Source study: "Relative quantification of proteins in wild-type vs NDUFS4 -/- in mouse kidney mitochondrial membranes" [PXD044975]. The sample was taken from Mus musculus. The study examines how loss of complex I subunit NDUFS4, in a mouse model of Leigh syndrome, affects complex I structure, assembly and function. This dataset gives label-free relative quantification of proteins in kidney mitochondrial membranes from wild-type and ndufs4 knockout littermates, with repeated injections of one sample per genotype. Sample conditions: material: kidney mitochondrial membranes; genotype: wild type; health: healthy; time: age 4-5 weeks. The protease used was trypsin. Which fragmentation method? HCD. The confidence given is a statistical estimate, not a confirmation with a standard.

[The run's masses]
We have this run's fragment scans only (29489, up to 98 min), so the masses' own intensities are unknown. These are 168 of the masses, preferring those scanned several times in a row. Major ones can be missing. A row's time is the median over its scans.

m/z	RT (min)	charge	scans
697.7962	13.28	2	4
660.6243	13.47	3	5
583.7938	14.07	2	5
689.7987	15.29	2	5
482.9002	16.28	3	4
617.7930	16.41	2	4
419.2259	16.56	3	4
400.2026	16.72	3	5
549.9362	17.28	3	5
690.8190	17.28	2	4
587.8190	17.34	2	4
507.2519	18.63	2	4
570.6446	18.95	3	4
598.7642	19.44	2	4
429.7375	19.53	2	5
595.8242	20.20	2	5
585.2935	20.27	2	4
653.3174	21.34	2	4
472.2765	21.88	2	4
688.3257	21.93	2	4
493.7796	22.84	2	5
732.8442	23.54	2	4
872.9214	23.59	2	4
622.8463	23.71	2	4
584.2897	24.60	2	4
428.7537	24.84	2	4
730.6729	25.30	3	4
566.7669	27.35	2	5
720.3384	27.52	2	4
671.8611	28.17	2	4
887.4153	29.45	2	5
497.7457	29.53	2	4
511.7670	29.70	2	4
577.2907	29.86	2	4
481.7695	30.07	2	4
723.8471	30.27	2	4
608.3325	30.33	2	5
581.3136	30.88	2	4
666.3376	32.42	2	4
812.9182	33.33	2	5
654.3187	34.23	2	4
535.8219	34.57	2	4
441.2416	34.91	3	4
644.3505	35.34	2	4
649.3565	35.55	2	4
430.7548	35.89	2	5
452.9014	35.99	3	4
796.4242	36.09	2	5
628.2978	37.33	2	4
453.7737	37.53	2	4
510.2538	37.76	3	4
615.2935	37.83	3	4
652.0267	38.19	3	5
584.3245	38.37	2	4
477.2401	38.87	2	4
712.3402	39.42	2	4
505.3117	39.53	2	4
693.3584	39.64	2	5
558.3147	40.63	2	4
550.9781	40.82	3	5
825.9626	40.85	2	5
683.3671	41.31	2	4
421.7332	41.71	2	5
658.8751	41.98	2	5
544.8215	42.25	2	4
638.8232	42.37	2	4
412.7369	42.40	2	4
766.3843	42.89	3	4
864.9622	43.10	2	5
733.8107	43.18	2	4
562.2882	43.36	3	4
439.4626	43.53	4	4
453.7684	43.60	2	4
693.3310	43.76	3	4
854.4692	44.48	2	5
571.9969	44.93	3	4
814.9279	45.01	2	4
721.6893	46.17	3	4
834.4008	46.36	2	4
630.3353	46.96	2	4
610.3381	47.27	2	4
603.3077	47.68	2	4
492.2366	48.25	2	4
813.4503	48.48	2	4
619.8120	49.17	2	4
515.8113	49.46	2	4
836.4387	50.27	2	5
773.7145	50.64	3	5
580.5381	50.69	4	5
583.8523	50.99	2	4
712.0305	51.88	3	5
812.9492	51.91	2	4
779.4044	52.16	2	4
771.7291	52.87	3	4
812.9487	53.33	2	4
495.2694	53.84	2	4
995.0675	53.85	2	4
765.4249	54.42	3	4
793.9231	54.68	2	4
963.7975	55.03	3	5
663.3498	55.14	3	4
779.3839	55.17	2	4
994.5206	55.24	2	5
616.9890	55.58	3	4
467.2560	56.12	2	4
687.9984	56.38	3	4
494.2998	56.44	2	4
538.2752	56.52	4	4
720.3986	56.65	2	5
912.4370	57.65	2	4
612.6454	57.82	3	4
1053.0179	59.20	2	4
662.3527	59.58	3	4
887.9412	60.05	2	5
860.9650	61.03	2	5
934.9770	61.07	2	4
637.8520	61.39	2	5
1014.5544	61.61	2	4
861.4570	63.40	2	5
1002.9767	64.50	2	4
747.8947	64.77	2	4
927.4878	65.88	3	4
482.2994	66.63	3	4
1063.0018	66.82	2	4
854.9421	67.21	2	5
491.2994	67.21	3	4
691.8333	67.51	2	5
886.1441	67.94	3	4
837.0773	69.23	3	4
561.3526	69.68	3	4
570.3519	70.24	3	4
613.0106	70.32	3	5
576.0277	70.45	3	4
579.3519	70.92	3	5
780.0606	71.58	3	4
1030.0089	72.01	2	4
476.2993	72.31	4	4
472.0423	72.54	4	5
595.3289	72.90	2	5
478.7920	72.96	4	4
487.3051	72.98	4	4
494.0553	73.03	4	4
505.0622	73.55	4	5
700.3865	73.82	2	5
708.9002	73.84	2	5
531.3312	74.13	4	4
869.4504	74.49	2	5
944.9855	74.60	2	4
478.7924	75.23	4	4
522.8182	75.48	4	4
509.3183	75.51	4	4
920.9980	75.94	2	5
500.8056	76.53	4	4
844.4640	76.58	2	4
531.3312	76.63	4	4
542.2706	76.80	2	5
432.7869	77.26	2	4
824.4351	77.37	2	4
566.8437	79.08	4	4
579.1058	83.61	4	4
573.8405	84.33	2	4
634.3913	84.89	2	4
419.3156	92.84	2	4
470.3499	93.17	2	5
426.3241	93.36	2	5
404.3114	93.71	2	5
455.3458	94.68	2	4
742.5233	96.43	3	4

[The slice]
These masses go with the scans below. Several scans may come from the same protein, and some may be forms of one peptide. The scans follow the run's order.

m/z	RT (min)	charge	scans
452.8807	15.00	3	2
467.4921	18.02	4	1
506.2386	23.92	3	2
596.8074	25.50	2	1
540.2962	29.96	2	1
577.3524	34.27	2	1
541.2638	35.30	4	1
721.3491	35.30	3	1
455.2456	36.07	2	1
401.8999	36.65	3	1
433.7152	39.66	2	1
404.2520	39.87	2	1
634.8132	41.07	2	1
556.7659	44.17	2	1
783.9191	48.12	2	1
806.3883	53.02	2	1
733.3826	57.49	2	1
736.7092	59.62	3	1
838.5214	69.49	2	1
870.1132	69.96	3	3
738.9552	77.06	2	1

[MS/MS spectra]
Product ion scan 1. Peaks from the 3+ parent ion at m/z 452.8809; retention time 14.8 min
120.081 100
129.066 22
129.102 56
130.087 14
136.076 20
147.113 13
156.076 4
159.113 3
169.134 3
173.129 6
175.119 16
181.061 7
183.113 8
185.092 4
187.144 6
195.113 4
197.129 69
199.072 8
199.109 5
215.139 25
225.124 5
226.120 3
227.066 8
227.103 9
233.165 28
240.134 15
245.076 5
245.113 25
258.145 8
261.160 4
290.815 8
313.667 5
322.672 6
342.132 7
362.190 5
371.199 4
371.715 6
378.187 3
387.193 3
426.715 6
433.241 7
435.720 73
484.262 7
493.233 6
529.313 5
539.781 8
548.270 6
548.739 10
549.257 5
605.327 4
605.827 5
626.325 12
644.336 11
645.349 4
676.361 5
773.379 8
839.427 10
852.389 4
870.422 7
Call: EIEDPEDRKPE
Confidence: very high
From: Calnexin (Canx, P35564)
Marked peaks: {"a2": 215.14, "b2-H2O": 225.12, "y2-H2O": 227.10, "y2": 245.11, "y5-H2O++": 313.67, "y5++": 322.67, "int(EDP)": 342.13, "y6-H2O++": 378.19, "y6++": 387.19, "y7-H2O++": 426.72, "y7++": 435.72, "y8++": 493.23, "y4": 529.31, "y5-H2O": 626.33, "y5": 644.34, "y6": 773.38}

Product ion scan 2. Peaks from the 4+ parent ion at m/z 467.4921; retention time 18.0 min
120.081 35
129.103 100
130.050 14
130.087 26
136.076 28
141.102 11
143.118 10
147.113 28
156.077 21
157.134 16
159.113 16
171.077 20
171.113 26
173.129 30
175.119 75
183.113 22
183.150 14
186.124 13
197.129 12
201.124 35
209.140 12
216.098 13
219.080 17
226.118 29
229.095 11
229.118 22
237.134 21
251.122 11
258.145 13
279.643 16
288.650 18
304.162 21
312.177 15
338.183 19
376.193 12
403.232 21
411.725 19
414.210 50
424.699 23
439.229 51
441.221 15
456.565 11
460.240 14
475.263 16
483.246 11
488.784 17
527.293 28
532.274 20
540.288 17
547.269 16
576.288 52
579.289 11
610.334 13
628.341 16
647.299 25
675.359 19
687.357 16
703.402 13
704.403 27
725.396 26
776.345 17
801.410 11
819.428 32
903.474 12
Call: KEEIHNNVEVVHTYR
Confidence: very high
From: Protein NDRG1 (Ndrg1, Q62433)
Marked peaks: {"immonium Y": 136.08, "y1": 175.12, "b2": 258.15, "y4-H2O++": 279.64, "y4++": 288.65, "y2": 338.18, "b6++": 376.19, "b7-NH3++": 424.70, "y3": 439.23, "y11+++": 456.57, "b4-NH3": 483.25, "b9++": 547.27, "y4": 576.29, "y5": 675.36, "y7": 903.47}

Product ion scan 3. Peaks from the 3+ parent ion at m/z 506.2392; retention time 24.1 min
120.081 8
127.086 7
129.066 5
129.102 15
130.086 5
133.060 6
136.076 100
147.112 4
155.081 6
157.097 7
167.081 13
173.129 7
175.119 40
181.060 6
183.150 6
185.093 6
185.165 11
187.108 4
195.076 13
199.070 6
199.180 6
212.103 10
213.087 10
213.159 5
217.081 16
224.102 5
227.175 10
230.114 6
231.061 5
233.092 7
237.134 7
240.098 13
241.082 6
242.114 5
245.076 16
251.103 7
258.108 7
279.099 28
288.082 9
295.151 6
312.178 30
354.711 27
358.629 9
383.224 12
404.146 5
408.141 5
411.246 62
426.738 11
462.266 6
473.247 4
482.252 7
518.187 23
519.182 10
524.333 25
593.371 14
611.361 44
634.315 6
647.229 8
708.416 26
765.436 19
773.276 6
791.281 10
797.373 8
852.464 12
Call: QEYDESGPSIVHR
Confidence: very high
From: Actin, cytoplasmic 2 (Actg1, P63260) (or a close relative)
Marked peaks: {"int(GP-CO)": 127.09, "immonium Y": 136.08, "int(GP)": 155.08, "int(PS-CO)": 157.10, "int(PS-H2O)": 167.08, "y1": 175.12, "int(PS)": 185.09, "int(IV-CO)": 185.17, "int(ES-H2O)": 199.07, "int(IV)": 213.16, "int(ES)": 217.08, "int(SGP-H2O)": 224.10, "a2": 230.11, "int(VH)": 237.13, "b2-H2O": 240.10, "b2-NH3": 241.08, "int(SGP)": 242.11, "int(DE)": 245.08, "int(YD-CO)": 251.10, "b2": 258.11, "int(YD)": 279.10, "y2-NH3": 295.15, "y2": 312.18, "y6++": 354.71, "y7++": 383.22, "b3-NH3": 404.15, "int(EYD)": 408.14, "y3": 411.25, "y8++": 426.74, "y9-H2O++": 482.25, "b4-H2O": 518.19, "y4": 524.33, "y5": 611.36, "b5-H2O": 647.23, "y6": 708.42, "y7": 765.44, "b7-H2O": 791.28, "y8": 852.46}

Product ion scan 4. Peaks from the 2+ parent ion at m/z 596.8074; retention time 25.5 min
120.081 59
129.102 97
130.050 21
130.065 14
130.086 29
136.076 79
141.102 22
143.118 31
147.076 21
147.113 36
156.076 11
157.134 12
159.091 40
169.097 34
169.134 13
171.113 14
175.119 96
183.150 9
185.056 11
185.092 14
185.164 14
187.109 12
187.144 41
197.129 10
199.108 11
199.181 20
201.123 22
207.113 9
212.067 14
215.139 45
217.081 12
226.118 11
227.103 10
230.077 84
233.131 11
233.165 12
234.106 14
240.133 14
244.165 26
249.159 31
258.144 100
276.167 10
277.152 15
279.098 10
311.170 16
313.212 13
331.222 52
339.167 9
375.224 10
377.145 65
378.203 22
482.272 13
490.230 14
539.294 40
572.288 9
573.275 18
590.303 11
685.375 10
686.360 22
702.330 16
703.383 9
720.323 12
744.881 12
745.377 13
Call: DNFIISGDRR
Confidence: very high
From: Calnexin (Canx, P35564)
Marked peaks: {"immonium F": 120.08, "y1": 175.12, "b2-H2O": 212.07, "b2": 230.08, "int(ISG-H2O)": 240.13, "int(ISG)": 258.14, "y2-H2O": 313.21, "y2": 331.22, "b3": 377.15, "y8++": 482.27, "b4": 490.23, "y9++": 539.29, "y5-H2O": 572.29, "y5-NH3": 573.28, "y5": 590.30, "y6-H2O": 685.38, "y6-NH3": 686.36, "y6": 703.38}

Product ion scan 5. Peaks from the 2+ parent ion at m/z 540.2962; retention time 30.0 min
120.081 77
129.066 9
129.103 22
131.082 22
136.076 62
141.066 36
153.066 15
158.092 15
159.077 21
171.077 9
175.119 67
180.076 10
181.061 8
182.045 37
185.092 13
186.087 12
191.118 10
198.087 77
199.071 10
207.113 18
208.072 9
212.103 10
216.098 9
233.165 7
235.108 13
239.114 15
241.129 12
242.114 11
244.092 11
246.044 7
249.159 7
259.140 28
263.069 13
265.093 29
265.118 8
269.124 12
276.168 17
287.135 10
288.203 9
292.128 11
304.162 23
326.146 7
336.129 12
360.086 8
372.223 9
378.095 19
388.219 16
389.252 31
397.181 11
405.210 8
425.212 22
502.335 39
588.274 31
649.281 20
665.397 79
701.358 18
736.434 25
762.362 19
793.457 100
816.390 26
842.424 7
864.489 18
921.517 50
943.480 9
Call: GTGAGAYILTR
Confidence: very high
From: Protein NDRG1 (Ndrg1, Q62433)
Marked peaks: {"int(GA)": 129.07, "a2": 131.08, "immonium Y": 136.08, "b2-H2O": 141.07, "y1-NH3": 158.09, "b2": 159.08, "y1": 175.12, "int(GAG)": 186.09, "b3-H2O": 198.09, "int(AY-CO)": 207.11, "b3": 216.10, "int(AY)": 235.11, "y2-NH3": 259.14, "b4-H2O": 269.12, "y2": 276.17, "b4": 287.14, "int(GAY)": 292.13, "b5-H2O": 326.15, "y3-NH3": 372.22, "y3": 389.25, "b6-H2O": 397.18, "int(GAYI)": 405.21, "y4": 502.34, "y5": 665.40, "y6": 736.43, "y7": 793.46, "y8": 864.49, "y9": 921.52}

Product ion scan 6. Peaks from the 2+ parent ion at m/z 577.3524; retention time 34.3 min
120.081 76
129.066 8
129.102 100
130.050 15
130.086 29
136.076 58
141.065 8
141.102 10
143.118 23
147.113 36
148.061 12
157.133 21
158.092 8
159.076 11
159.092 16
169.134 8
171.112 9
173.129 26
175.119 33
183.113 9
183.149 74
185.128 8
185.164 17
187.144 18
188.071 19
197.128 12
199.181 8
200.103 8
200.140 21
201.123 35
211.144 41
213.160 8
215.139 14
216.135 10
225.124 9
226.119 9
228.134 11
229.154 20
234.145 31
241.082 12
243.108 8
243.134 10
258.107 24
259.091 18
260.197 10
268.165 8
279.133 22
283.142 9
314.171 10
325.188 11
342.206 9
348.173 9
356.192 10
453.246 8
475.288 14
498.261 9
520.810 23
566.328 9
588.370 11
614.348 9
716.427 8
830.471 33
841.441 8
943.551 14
Call: LPINQIAAVSK
Confidence: very high
From: Trifunctional enzyme subunit alpha, mitochondrial (Hadha, Q8BMS1)
Marked peaks: {"y1-H2O": 129.10, "y1-NH3": 130.09, "y1": 147.11, "a2": 183.15, "b2": 211.14, "y2-H2O": 216.14, "y2": 234.15, "int(PIN)": 325.19, "int(INQ)": 356.19, "int(PINQ)": 453.25, "y5": 475.29, "y10++": 520.81, "b5": 566.33, "y6": 588.37, "y7": 716.43, "y8": 830.47, "y9": 943.55}

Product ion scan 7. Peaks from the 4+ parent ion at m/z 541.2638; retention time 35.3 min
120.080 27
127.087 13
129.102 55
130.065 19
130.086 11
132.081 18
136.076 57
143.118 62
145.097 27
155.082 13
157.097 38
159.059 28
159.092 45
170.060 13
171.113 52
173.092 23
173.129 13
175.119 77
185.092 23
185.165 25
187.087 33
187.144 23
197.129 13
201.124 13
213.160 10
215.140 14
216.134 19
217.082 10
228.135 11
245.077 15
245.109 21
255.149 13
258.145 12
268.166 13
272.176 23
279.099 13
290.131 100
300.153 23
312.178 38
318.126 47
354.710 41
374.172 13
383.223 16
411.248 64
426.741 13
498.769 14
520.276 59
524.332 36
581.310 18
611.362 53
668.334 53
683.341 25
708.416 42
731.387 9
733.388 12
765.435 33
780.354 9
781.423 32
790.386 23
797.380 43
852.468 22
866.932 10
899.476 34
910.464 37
Against scan 3, the neutral mass is about 645.33 Da heavier. Recurring here: scan 3's y4, y5, y6, y6++, y7, y7++, y8 and y8++.
Call: MWISKQEYDESGPSIVHR
Confidence: very high
From: Actin, cytoplasmic 2 (Actg1, P63260) (or a close relative)
Marked peaks: {"immonium Y": 136.08, "immonium W": 159.09, "y1": 175.12, "a2": 290.13, "y2": 312.18, "b2": 318.13, "y6++": 354.71, "y7++": 383.22, "y3": 411.25, "y8++": 426.74, "y4": 524.33, "y5": 611.36, "y6": 708.42, "y7": 765.44, "y8": 852.47}

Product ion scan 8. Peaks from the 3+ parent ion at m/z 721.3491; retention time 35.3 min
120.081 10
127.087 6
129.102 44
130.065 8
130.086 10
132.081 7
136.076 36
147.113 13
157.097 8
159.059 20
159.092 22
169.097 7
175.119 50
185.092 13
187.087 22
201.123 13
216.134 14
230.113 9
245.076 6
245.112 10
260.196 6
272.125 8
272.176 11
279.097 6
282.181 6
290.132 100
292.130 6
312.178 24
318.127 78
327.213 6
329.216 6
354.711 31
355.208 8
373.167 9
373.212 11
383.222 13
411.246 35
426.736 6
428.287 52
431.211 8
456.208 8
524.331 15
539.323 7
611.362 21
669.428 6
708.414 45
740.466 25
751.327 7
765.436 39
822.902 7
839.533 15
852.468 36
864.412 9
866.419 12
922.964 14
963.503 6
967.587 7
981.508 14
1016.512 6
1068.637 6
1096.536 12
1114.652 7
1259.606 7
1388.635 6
The same neutral mass as scan 7, at another charge and at about the same time. Shared peaks include that scan's y4, y5, y6, y6++, y7, y7++, y8 and y8++.
Call: MWISKQEYDESGPSIVHR
Confidence: very high
From: Actin, cytoplasmic 2 (Actg1, P63260) (or a close relative)
Marked peaks: {"immonium Y": 136.08, "int(PS-CO)": 157.10, "immonium W": 159.09, "y1": 175.12, "int(PS)": 185.09, "int(IS)": 201.12, "int(SK)": 216.13, "int(DE)": 245.08, "int(YD)": 279.10, "a2": 290.13, "y2": 312.18, "b2": 318.13, "int(ISK)": 329.22, "y6++": 354.71, "y7++": 383.22, "y3": 411.25, "y8++": 426.74, "b3": 431.21, "y4": 524.33, "y5": 611.36, "y6": 708.41, "y7": 765.44, "y14++": 822.90, "y8": 852.47, "y15++": 866.42, "y16++": 922.96, "y9-H2O": 963.50, "y9": 981.51, "y10": 1096.54, "y11": 1259.61, "y12": 1388.64}

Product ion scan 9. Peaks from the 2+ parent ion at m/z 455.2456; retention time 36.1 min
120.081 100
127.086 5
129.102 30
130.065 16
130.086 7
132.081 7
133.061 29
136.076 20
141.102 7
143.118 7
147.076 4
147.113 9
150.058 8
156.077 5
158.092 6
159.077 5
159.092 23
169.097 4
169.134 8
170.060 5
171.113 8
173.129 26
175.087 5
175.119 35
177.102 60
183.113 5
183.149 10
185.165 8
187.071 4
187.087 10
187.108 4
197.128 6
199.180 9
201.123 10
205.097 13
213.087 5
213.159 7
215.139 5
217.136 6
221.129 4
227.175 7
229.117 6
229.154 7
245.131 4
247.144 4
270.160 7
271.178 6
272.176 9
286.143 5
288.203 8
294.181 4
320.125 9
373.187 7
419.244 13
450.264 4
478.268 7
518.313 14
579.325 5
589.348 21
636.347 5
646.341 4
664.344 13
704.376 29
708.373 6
Call: KYSVWIGG
Confidence: low
From: Actin, cytoplasmic 2 (Actg1, P63260) (or a close relative), if the peptide is right
Marked peaks: {"y2": 133.06, "immonium Y": 136.08, "immonium W": 159.09, "b4": 478.27, "a5": 636.35, "b5-H2O": 646.34, "b5": 664.34}

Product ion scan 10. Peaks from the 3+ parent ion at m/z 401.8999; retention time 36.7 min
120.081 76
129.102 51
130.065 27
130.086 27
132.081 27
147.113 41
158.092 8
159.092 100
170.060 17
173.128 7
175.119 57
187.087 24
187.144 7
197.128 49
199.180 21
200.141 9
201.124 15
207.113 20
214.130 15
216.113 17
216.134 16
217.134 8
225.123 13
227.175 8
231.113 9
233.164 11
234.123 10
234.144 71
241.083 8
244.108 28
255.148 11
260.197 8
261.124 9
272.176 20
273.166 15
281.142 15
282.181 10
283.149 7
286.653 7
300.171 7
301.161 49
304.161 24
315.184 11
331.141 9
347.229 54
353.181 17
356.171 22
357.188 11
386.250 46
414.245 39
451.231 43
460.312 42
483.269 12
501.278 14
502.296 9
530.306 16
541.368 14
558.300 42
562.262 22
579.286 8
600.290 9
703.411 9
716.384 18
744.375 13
Call: RGSLSGWILSK
Confidence: very high
From: Calnexin (Canx, P35564)
Marked peaks: {"y1-H2O": 129.10, "y1-NH3": 130.09, "y1": 147.11, "immonium W": 159.09, "b2": 214.13, "y2-H2O": 216.13, "y2": 234.14, "a3": 273.17, "b3-H2O": 283.15, "b3": 301.16, "y5-NH3++": 315.18, "int(SGW)": 331.14, "y3": 347.23, "a4": 386.25, "b4": 414.25, "y4": 460.31, "b5-H2O": 483.27, "b5": 501.28, "a6": 530.31, "b6": 558.30, "y6": 703.41, "a7": 716.38, "b7": 744.38}

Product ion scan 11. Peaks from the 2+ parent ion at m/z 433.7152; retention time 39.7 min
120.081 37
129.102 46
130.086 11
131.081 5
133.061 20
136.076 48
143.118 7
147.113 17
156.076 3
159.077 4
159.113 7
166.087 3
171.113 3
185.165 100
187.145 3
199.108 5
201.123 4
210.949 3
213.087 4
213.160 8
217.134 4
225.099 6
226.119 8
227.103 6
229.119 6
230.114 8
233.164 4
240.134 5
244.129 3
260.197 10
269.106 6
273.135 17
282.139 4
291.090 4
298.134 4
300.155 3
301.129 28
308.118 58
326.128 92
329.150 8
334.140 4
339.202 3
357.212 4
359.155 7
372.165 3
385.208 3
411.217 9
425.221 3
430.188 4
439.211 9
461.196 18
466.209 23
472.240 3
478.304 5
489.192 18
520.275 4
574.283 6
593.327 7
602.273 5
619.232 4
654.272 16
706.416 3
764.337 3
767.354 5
Call: VIGMHYF
Confidence: low
From: Trifunctional enzyme subunit alpha, mitochondrial (Hadha, Q8BMS1), if the peptide is right
Marked peaks: {"immonium F": 120.08, "immonium Y": 136.08, "y1": 166.09, "a2": 185.17, "b2": 213.16, "int(GMH)": 326.13, "y2": 329.15, "int(IGMH)": 439.21, "y3": 466.21, "int(GMHY)": 489.19, "b5-H2O": 520.28, "y5": 654.27, "y6": 767.35}

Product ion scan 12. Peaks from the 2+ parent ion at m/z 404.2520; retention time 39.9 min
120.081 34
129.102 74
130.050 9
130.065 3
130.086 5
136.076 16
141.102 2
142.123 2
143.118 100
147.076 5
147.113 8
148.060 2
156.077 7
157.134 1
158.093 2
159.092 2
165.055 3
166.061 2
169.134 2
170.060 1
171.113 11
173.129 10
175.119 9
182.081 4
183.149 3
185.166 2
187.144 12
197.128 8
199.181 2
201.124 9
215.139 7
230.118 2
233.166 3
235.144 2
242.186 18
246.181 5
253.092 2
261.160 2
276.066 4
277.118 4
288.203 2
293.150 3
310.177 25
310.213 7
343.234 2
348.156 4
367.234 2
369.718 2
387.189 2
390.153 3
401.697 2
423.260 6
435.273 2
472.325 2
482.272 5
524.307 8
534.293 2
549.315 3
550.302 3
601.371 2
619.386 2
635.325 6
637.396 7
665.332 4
Call: GILTLKY
Confidence: very high
From: Actin, cytoplasmic 2 (Actg1, P63260) (or a close relative)
Marked peaks: {"immonium Y": 136.08, "a2": 143.12, "b2": 171.11, "y1": 182.08, "y2-NH3": 293.15, "y2": 310.18, "int(TLK)": 343.23, "b4-H2O": 367.23, "y3": 423.26, "y4": 524.31, "y5-H2O": 619.39, "y5": 637.40}

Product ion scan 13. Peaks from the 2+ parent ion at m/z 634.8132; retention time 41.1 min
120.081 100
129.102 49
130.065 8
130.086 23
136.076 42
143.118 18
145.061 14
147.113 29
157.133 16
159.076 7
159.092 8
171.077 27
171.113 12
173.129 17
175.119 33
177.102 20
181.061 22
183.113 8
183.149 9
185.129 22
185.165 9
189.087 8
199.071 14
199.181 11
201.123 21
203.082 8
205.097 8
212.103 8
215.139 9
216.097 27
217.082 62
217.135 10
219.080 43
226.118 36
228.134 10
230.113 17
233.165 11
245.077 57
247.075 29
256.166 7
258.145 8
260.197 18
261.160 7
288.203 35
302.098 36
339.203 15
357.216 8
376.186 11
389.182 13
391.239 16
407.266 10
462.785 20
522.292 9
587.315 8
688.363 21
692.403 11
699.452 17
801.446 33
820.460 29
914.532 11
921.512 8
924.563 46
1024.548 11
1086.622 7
Call: DEGFGATTVMLK
Confidence: very high
From: Hypoxia up-regulated protein 1 (Hyou1, Q9JKR6)
Marked peaks: {"immonium F": 120.08, "y1-H2O": 129.10, "y1-NH3": 130.09, "y1": 147.11, "int(GAT-H2O)": 212.10, "a2": 217.08, "int(GAT)": 230.11, "b2": 245.08, "y2": 260.20, "b3": 302.10, "y3": 391.24, "y6": 692.40, "y8": 820.46, "y10": 1024.55}

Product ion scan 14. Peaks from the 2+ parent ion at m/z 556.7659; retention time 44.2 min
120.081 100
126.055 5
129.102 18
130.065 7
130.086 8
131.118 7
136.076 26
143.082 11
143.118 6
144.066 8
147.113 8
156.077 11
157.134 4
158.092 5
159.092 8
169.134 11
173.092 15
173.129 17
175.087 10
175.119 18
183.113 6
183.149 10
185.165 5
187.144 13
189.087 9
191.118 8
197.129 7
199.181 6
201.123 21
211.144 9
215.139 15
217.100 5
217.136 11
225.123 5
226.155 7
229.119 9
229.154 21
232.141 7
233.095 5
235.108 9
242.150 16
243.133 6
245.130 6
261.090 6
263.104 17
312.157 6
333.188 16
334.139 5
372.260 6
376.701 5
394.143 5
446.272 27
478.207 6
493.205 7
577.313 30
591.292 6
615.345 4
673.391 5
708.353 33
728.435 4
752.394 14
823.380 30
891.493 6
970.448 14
Call: AAFDMMLTGR
Confidence: very high
From: Trifunctional enzyme subunit alpha, mitochondrial (Hadha, Q8BMS1)
Marked peaks: {"immonium F": 120.08, "b2": 143.08, "y1-NH3": 158.09, "y1": 175.12, "y2": 232.14, "y3": 333.19, "int(AFD)": 334.14, "int(FDM)": 394.14, "y4": 446.27, "y5": 577.31, "y6": 708.35, "y7": 823.38, "y8": 970.45}

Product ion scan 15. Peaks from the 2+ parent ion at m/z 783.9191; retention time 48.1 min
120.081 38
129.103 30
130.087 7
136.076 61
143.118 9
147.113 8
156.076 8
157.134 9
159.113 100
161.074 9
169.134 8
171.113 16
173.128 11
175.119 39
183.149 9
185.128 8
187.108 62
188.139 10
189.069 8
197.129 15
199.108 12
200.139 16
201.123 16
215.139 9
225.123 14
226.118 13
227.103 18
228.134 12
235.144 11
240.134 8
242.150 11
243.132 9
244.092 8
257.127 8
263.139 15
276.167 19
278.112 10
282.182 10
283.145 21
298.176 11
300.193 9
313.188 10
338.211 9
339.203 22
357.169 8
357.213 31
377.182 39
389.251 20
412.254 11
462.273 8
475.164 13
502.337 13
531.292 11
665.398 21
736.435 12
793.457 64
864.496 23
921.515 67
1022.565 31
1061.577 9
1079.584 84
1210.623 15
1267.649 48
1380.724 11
Compared with scan 5, the neutral mass is about 487.25 Da heavier. Shared peaks include scan 5's y2, y3, y4, y5, y6, y7, y8 and y9.
Call: SVIGMGTGAGAYILTR
Confidence: very high
From: Protein NDRG1 (Ndrg1, Q62433)
Marked peaks: {"immonium Y": 136.08, "int(IG-CO)": 143.12, "a2": 159.11, "int(GM-CO)": 161.07, "int(IG)": 171.11, "y1": 175.12, "b2": 187.11, "int(GM)": 189.07, "int(LT-H2O)": 197.13, "int(LT)": 215.14, "y2": 276.17, "b3-H2O": 282.18, "b3": 300.19, "b4-H2O": 339.20, "b4": 357.21, "y3": 389.25, "y4": 502.34, "y11-H2O++": 531.29, "y5": 665.40, "y6": 736.44, "y7": 793.46, "y8": 864.50, "y9": 921.52, "y10": 1022.57, "y11-H2O": 1061.58, "y11": 1079.58, "y12": 1210.62, "y13": 1267.65, "y14": 1380.72}

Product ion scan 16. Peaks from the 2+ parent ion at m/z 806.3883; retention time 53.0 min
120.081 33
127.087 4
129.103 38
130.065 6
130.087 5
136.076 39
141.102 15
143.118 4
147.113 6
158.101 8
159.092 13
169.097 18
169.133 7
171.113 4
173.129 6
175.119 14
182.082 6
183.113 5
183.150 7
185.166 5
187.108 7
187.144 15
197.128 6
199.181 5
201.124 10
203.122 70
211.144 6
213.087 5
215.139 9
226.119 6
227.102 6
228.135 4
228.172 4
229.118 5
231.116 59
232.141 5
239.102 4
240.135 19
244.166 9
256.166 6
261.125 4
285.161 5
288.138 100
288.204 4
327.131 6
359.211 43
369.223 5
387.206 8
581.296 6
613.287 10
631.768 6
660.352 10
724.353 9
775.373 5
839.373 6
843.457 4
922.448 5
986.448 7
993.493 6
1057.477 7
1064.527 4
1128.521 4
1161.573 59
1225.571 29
Call: MVGVPAAFDMM(ox)LTGR
Confidence: low
Next best: MVGVPAAFDM(ox)MLTGR - low
From: Trifunctional enzyme subunit alpha, mitochondrial (Hadha, Q8BMS1)
Marked peaks for the first candidate: {"immonium F": 120.08, "int(PA-CO)": 141.10, "int(PA)": 169.10, "int(VP-CO)": 169.13, "y1": 175.12, "int(LT-CO)": 187.14, "int(VP)": 197.13, "a2": 203.12, "int(LT)": 215.14, "b2": 231.12, "y2": 232.14, "int(PAA)": 240.14, "int(VGV)": 256.17, "int(M(ox)L)": 261.13, "b3": 288.14, "a4": 359.21, "b4": 387.21, "y11++": 613.29, "y6-CH4SO": 660.35, "y6": 724.35, "y7-CH4SO": 775.37, "y7": 839.37, "y8-CH4SO": 922.45, "y8": 986.45, "y9": 1057.48, "y10-CH4SO": 1064.53, "y10": 1128.52, "y11-CH4SO": 1161.57, "y11": 1225.57}

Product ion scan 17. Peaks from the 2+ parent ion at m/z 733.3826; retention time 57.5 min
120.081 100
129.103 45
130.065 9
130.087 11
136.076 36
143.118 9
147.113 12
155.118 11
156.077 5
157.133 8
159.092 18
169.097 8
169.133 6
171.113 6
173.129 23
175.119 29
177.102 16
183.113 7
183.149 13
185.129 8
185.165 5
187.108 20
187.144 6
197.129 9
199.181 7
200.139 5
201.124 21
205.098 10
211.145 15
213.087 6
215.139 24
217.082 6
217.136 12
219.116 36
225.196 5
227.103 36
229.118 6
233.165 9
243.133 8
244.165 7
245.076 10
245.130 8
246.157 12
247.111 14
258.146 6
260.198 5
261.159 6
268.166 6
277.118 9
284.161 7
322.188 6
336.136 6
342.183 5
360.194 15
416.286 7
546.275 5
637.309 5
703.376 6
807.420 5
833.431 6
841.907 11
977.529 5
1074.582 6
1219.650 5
Call: M(ox)VIEAVFEDLGVK
Confidence: moderate
From: Trifunctional enzyme subunit alpha, mitochondrial (Hadha, Q8BMS1), if the peptide is right
Marked peaks: {"immonium F": 120.08, "y1-H2O": 129.10, "y1-NH3": 130.09, "y1": 147.11, "b2-CH4SO": 183.11, "a2": 219.12, "b2": 247.11, "b3-H2O": 342.18, "b3": 360.19, "y4": 416.29, "y7": 807.42, "y9": 977.53, "y11": 1219.65}

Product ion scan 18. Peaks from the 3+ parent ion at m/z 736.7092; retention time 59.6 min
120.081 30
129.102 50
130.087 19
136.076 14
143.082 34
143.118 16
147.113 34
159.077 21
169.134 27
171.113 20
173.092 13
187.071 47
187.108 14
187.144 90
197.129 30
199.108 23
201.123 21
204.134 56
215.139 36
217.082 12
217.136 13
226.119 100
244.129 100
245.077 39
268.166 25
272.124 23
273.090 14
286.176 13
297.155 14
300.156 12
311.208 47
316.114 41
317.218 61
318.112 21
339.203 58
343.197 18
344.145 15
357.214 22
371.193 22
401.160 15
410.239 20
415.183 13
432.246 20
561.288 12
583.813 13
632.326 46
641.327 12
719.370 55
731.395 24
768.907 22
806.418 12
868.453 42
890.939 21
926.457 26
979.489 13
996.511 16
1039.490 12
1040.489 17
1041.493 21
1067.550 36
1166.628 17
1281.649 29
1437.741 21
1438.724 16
Call: AATLADEVGVDVAQHVAEDLGK
Confidence: very high
From: Trifunctional enzyme subunit alpha, mitochondrial (Hadha, Q8BMS1)
Marked peaks: {"y1-H2O": 129.10, "y1-NH3": 130.09, "b2": 143.08, "int(VA-CO)": 143.12, "y1": 147.11, "int(AD-CO)": 159.08, "int(VA)": 171.11, "int(AT)": 173.09, "int(AD)": 187.07, "y2-NH3": 187.11, "int(TL-CO)": 187.14, "int(TL-H2O)": 197.13, "y2": 204.13, "int(TL)": 215.14, "int(DE-CO)": 217.08, "b3-H2O": 226.12, "b3": 244.13, "int(DE)": 245.08, "int(ATL-H2O)": 268.17, "int(GVD)": 272.12, "int(ATL)": 286.18, "int(LAD)": 300.16, "int(ADE)": 316.11, "y3": 317.22, "b4-H2O": 339.20, "int(DEV)": 344.15, "b4": 357.21, "int(VGVD)": 371.19, "b5-H2O": 410.24, "int(ADEV)": 415.18, "y4": 432.25, "y5": 561.29, "y11++": 583.81, "y6": 632.33, "y12++": 641.33, "y14++": 719.37, "y7": 731.40, "y15++": 768.91, "y8": 868.45, "y17++": 890.94, "y18++": 926.46, "y9-NH3": 979.49, "y9": 996.51, "y10": 1067.55, "y11": 1166.63, "y12": 1281.65, "y14": 1437.74}

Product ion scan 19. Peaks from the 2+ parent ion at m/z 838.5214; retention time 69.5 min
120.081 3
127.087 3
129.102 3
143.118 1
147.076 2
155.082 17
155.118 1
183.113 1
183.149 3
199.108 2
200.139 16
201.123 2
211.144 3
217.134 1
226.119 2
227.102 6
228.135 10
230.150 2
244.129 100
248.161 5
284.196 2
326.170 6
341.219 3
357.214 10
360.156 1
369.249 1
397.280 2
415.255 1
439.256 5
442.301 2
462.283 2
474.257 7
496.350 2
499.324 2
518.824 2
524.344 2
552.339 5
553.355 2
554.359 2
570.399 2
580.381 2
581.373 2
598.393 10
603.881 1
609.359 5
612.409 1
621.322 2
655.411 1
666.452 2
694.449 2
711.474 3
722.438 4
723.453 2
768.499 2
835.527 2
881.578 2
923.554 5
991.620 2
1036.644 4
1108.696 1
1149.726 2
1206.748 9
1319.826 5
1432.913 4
Call: KTVLGVPEVLLGILPGA
Confidence: very high
From: Trifunctional enzyme subunit alpha, mitochondrial (Hadha, Q8BMS1)
Marked peaks: {"int(PG-CO)": 127.09, "y2": 147.08, "int(PG)": 155.08, "int(TV-H2O)": 183.11, "int(LP-CO)": 183.15, "int(PE-CO)": 199.11, "int(TV)": 201.12, "int(LP)": 211.14, "y3-H2O": 226.12, "int(PE)": 227.10, "b2": 230.15, "y3": 244.13, "int(LLG)": 284.20, "int(VPE)": 326.17, "y4": 357.21, "int(VLGV)": 369.25, "int(LLGI)": 397.28, "int(PEVL)": 439.26, "b4": 442.30, "b9++": 462.28, "b5": 499.32, "b10++": 518.82, "int(PEVLL)": 552.34, "a6": 570.40, "b6-H2O": 580.38, "b6": 598.39, "b12++": 603.88, "int(PEVLLG)": 609.36, "b9": 923.55, "b10": 1036.64, "b11": 1149.73, "b12": 1206.75, "b13": 1319.83, "b14": 1432.91}

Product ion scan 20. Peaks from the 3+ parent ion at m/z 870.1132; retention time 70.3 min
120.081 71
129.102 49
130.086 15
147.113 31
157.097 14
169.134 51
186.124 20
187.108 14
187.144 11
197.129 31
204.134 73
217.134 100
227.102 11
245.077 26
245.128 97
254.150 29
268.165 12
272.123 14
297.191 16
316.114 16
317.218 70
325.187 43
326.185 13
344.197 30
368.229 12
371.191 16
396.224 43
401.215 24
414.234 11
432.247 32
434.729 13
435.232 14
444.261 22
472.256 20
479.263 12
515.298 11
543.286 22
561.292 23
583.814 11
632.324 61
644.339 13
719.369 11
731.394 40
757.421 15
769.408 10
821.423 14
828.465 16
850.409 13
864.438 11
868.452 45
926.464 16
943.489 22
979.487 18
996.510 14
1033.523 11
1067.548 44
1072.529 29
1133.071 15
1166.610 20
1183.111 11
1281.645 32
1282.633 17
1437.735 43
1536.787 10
Against scan 18, this peptide measures about 400.21 Da heavier. Recurring here: that scan's y9, y10, y11, y11++, y12, y14, y14++ and y18++. Moved by the same mass: that scan's b3 to 644.34 (b7 here), b4 to 757.42 (b8 here).
Call: FPVGAATLADEVGVDVAQHVAEDLGK
Confidence: high
From: Trifunctional enzyme subunit alpha, mitochondrial (Hadha, Q8BMS1)
Marked peaks: {"immonium F": 120.08, "y1-H2O": 129.10, "y1-NH3": 130.09, "y1": 147.11, "int(VG)": 157.10, "int(PV-CO)": 169.13, "y2-H2O": 186.12, "y2-NH3": 187.11, "int(PV)": 197.13, "y2": 204.13, "a2": 217.13, "int(DE)": 245.08, "b2": 245.13, "int(PVG)": 254.15, "int(GVD)": 272.12, "int(ADE)": 316.11, "y3": 317.22, "int(PVGA)": 325.19, "b3-H2O": 326.19, "b3": 344.20, "int(VGVD)": 371.19, "int(PVGAA)": 396.22, "b4": 401.22, "y4-H2O": 414.23, "y4": 432.25, "y8++": 434.73, "y8++ 13C": 435.23, "a5": 444.26, "b5": 472.26, "y5": 561.29, "y11++": 583.81, "y6": 632.32, "b7": 644.34, "y14++": 719.37, "y7": 731.39, "b8": 757.42, "b9": 828.47, "precursor-NH3+++": 864.44, "y8": 868.45, "y18++": 926.46, "b10": 943.49, "y9-NH3": 979.49, "y9": 996.51, "y20++": 1033.52, "y10": 1067.55, "b11": 1072.53, "y23++": 1133.07, "y11": 1166.61, "y12": 1281.65, "y14": 1437.74}

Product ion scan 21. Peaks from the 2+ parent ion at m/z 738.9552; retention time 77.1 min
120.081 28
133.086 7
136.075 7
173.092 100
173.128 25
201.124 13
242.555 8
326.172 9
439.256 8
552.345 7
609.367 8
Call: TVLGVPEVLLGILPG
Confidence: low
From: Trifunctional enzyme subunit alpha, mitochondrial (Hadha, Q8BMS1), if the peptide is right
Marked peaks: {"y2": 173.09, "a2": 173.13, "b2": 201.12, "int(VPE)": 326.17, "int(PEVL)": 439.26}

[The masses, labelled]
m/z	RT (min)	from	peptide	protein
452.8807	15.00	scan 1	EIEDPEDRKPE	Canx
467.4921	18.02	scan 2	KEEIHNNVEVVHTYR	Ndrg1
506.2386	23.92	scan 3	QEYDESGPSIVHR	Actg1 (or a close relative)
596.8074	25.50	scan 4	DNFIISGDRR	Canx
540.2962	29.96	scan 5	GTGAGAYILTR	Ndrg1
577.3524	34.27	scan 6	LPINQIAAVSK	Hadha
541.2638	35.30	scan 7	MWISKQEYDESGPSIVHR	Actg1 (or a close relative)
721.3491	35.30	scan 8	MWISKQEYDESGPSIVHR	Actg1 (or a close relative)
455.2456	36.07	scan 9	KYSVWIGG (uncertain)	Actg1 (or a close relative), if the peptide is right
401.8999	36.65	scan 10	RGSLSGWILSK	Canx
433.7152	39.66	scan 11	VIGMHYF (uncertain)	Hadha, if the peptide is right
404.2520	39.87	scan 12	GILTLKY	Actg1 (or a close relative)
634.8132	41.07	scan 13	DEGFGATTVMLK	Hyou1
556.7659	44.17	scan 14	AAFDMMLTGR	Hadha
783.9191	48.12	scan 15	SVIGMGTGAGAYILTR	Ndrg1
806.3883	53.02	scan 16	MVGVPAAFDMM(ox)LTGR (site uncertain)	Hadha
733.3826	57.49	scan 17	M(ox)VIEAVFEDLGVK (uncertain)	Hadha, if the peptide is right
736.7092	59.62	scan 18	AATLADEVGVDVAQHVAEDLGK	Hadha
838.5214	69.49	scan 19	KTVLGVPEVLLGILPGA	Hadha
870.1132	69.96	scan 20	FPVGAATLADEVGVDVAQHVAEDLGK	Hadha
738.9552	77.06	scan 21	TVLGVPEVLLGILPG (uncertain)	Hadha, if the peptide is right

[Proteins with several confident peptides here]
- Scans 1, 4 and 10: 3 peptides of Calnexin (Canx, P35564). These scans cover residues 78-88, 276-286 and 437-446 of its 591 residues.
- Scans 2, 5 and 15: 3 peptides of Protein NDRG1 (Ndrg1, Q62433). These scans cover residues 133-148 and 198-212 of its 394 residues.
- Scans 3, 7, 8 and 12: 3 peptides of Actin, cytoplasmic 2 (Actg1, P63260). These scans cover residues 63-69 and 355-372 of its 375 residues. Each could also come from a close relative. Scan 9 may belong here too.
- Scans 6, 14, 16, 18, 19 and 20: 6 peptides of Trifunctional enzyme subunit alpha, mitochondrial (Hadha, Q8BMS1). These scans cover residues 166-182, 191-205, 479-489 and 580-605 of its 763 residues. Scans 11, 17 and 21 may belong here too.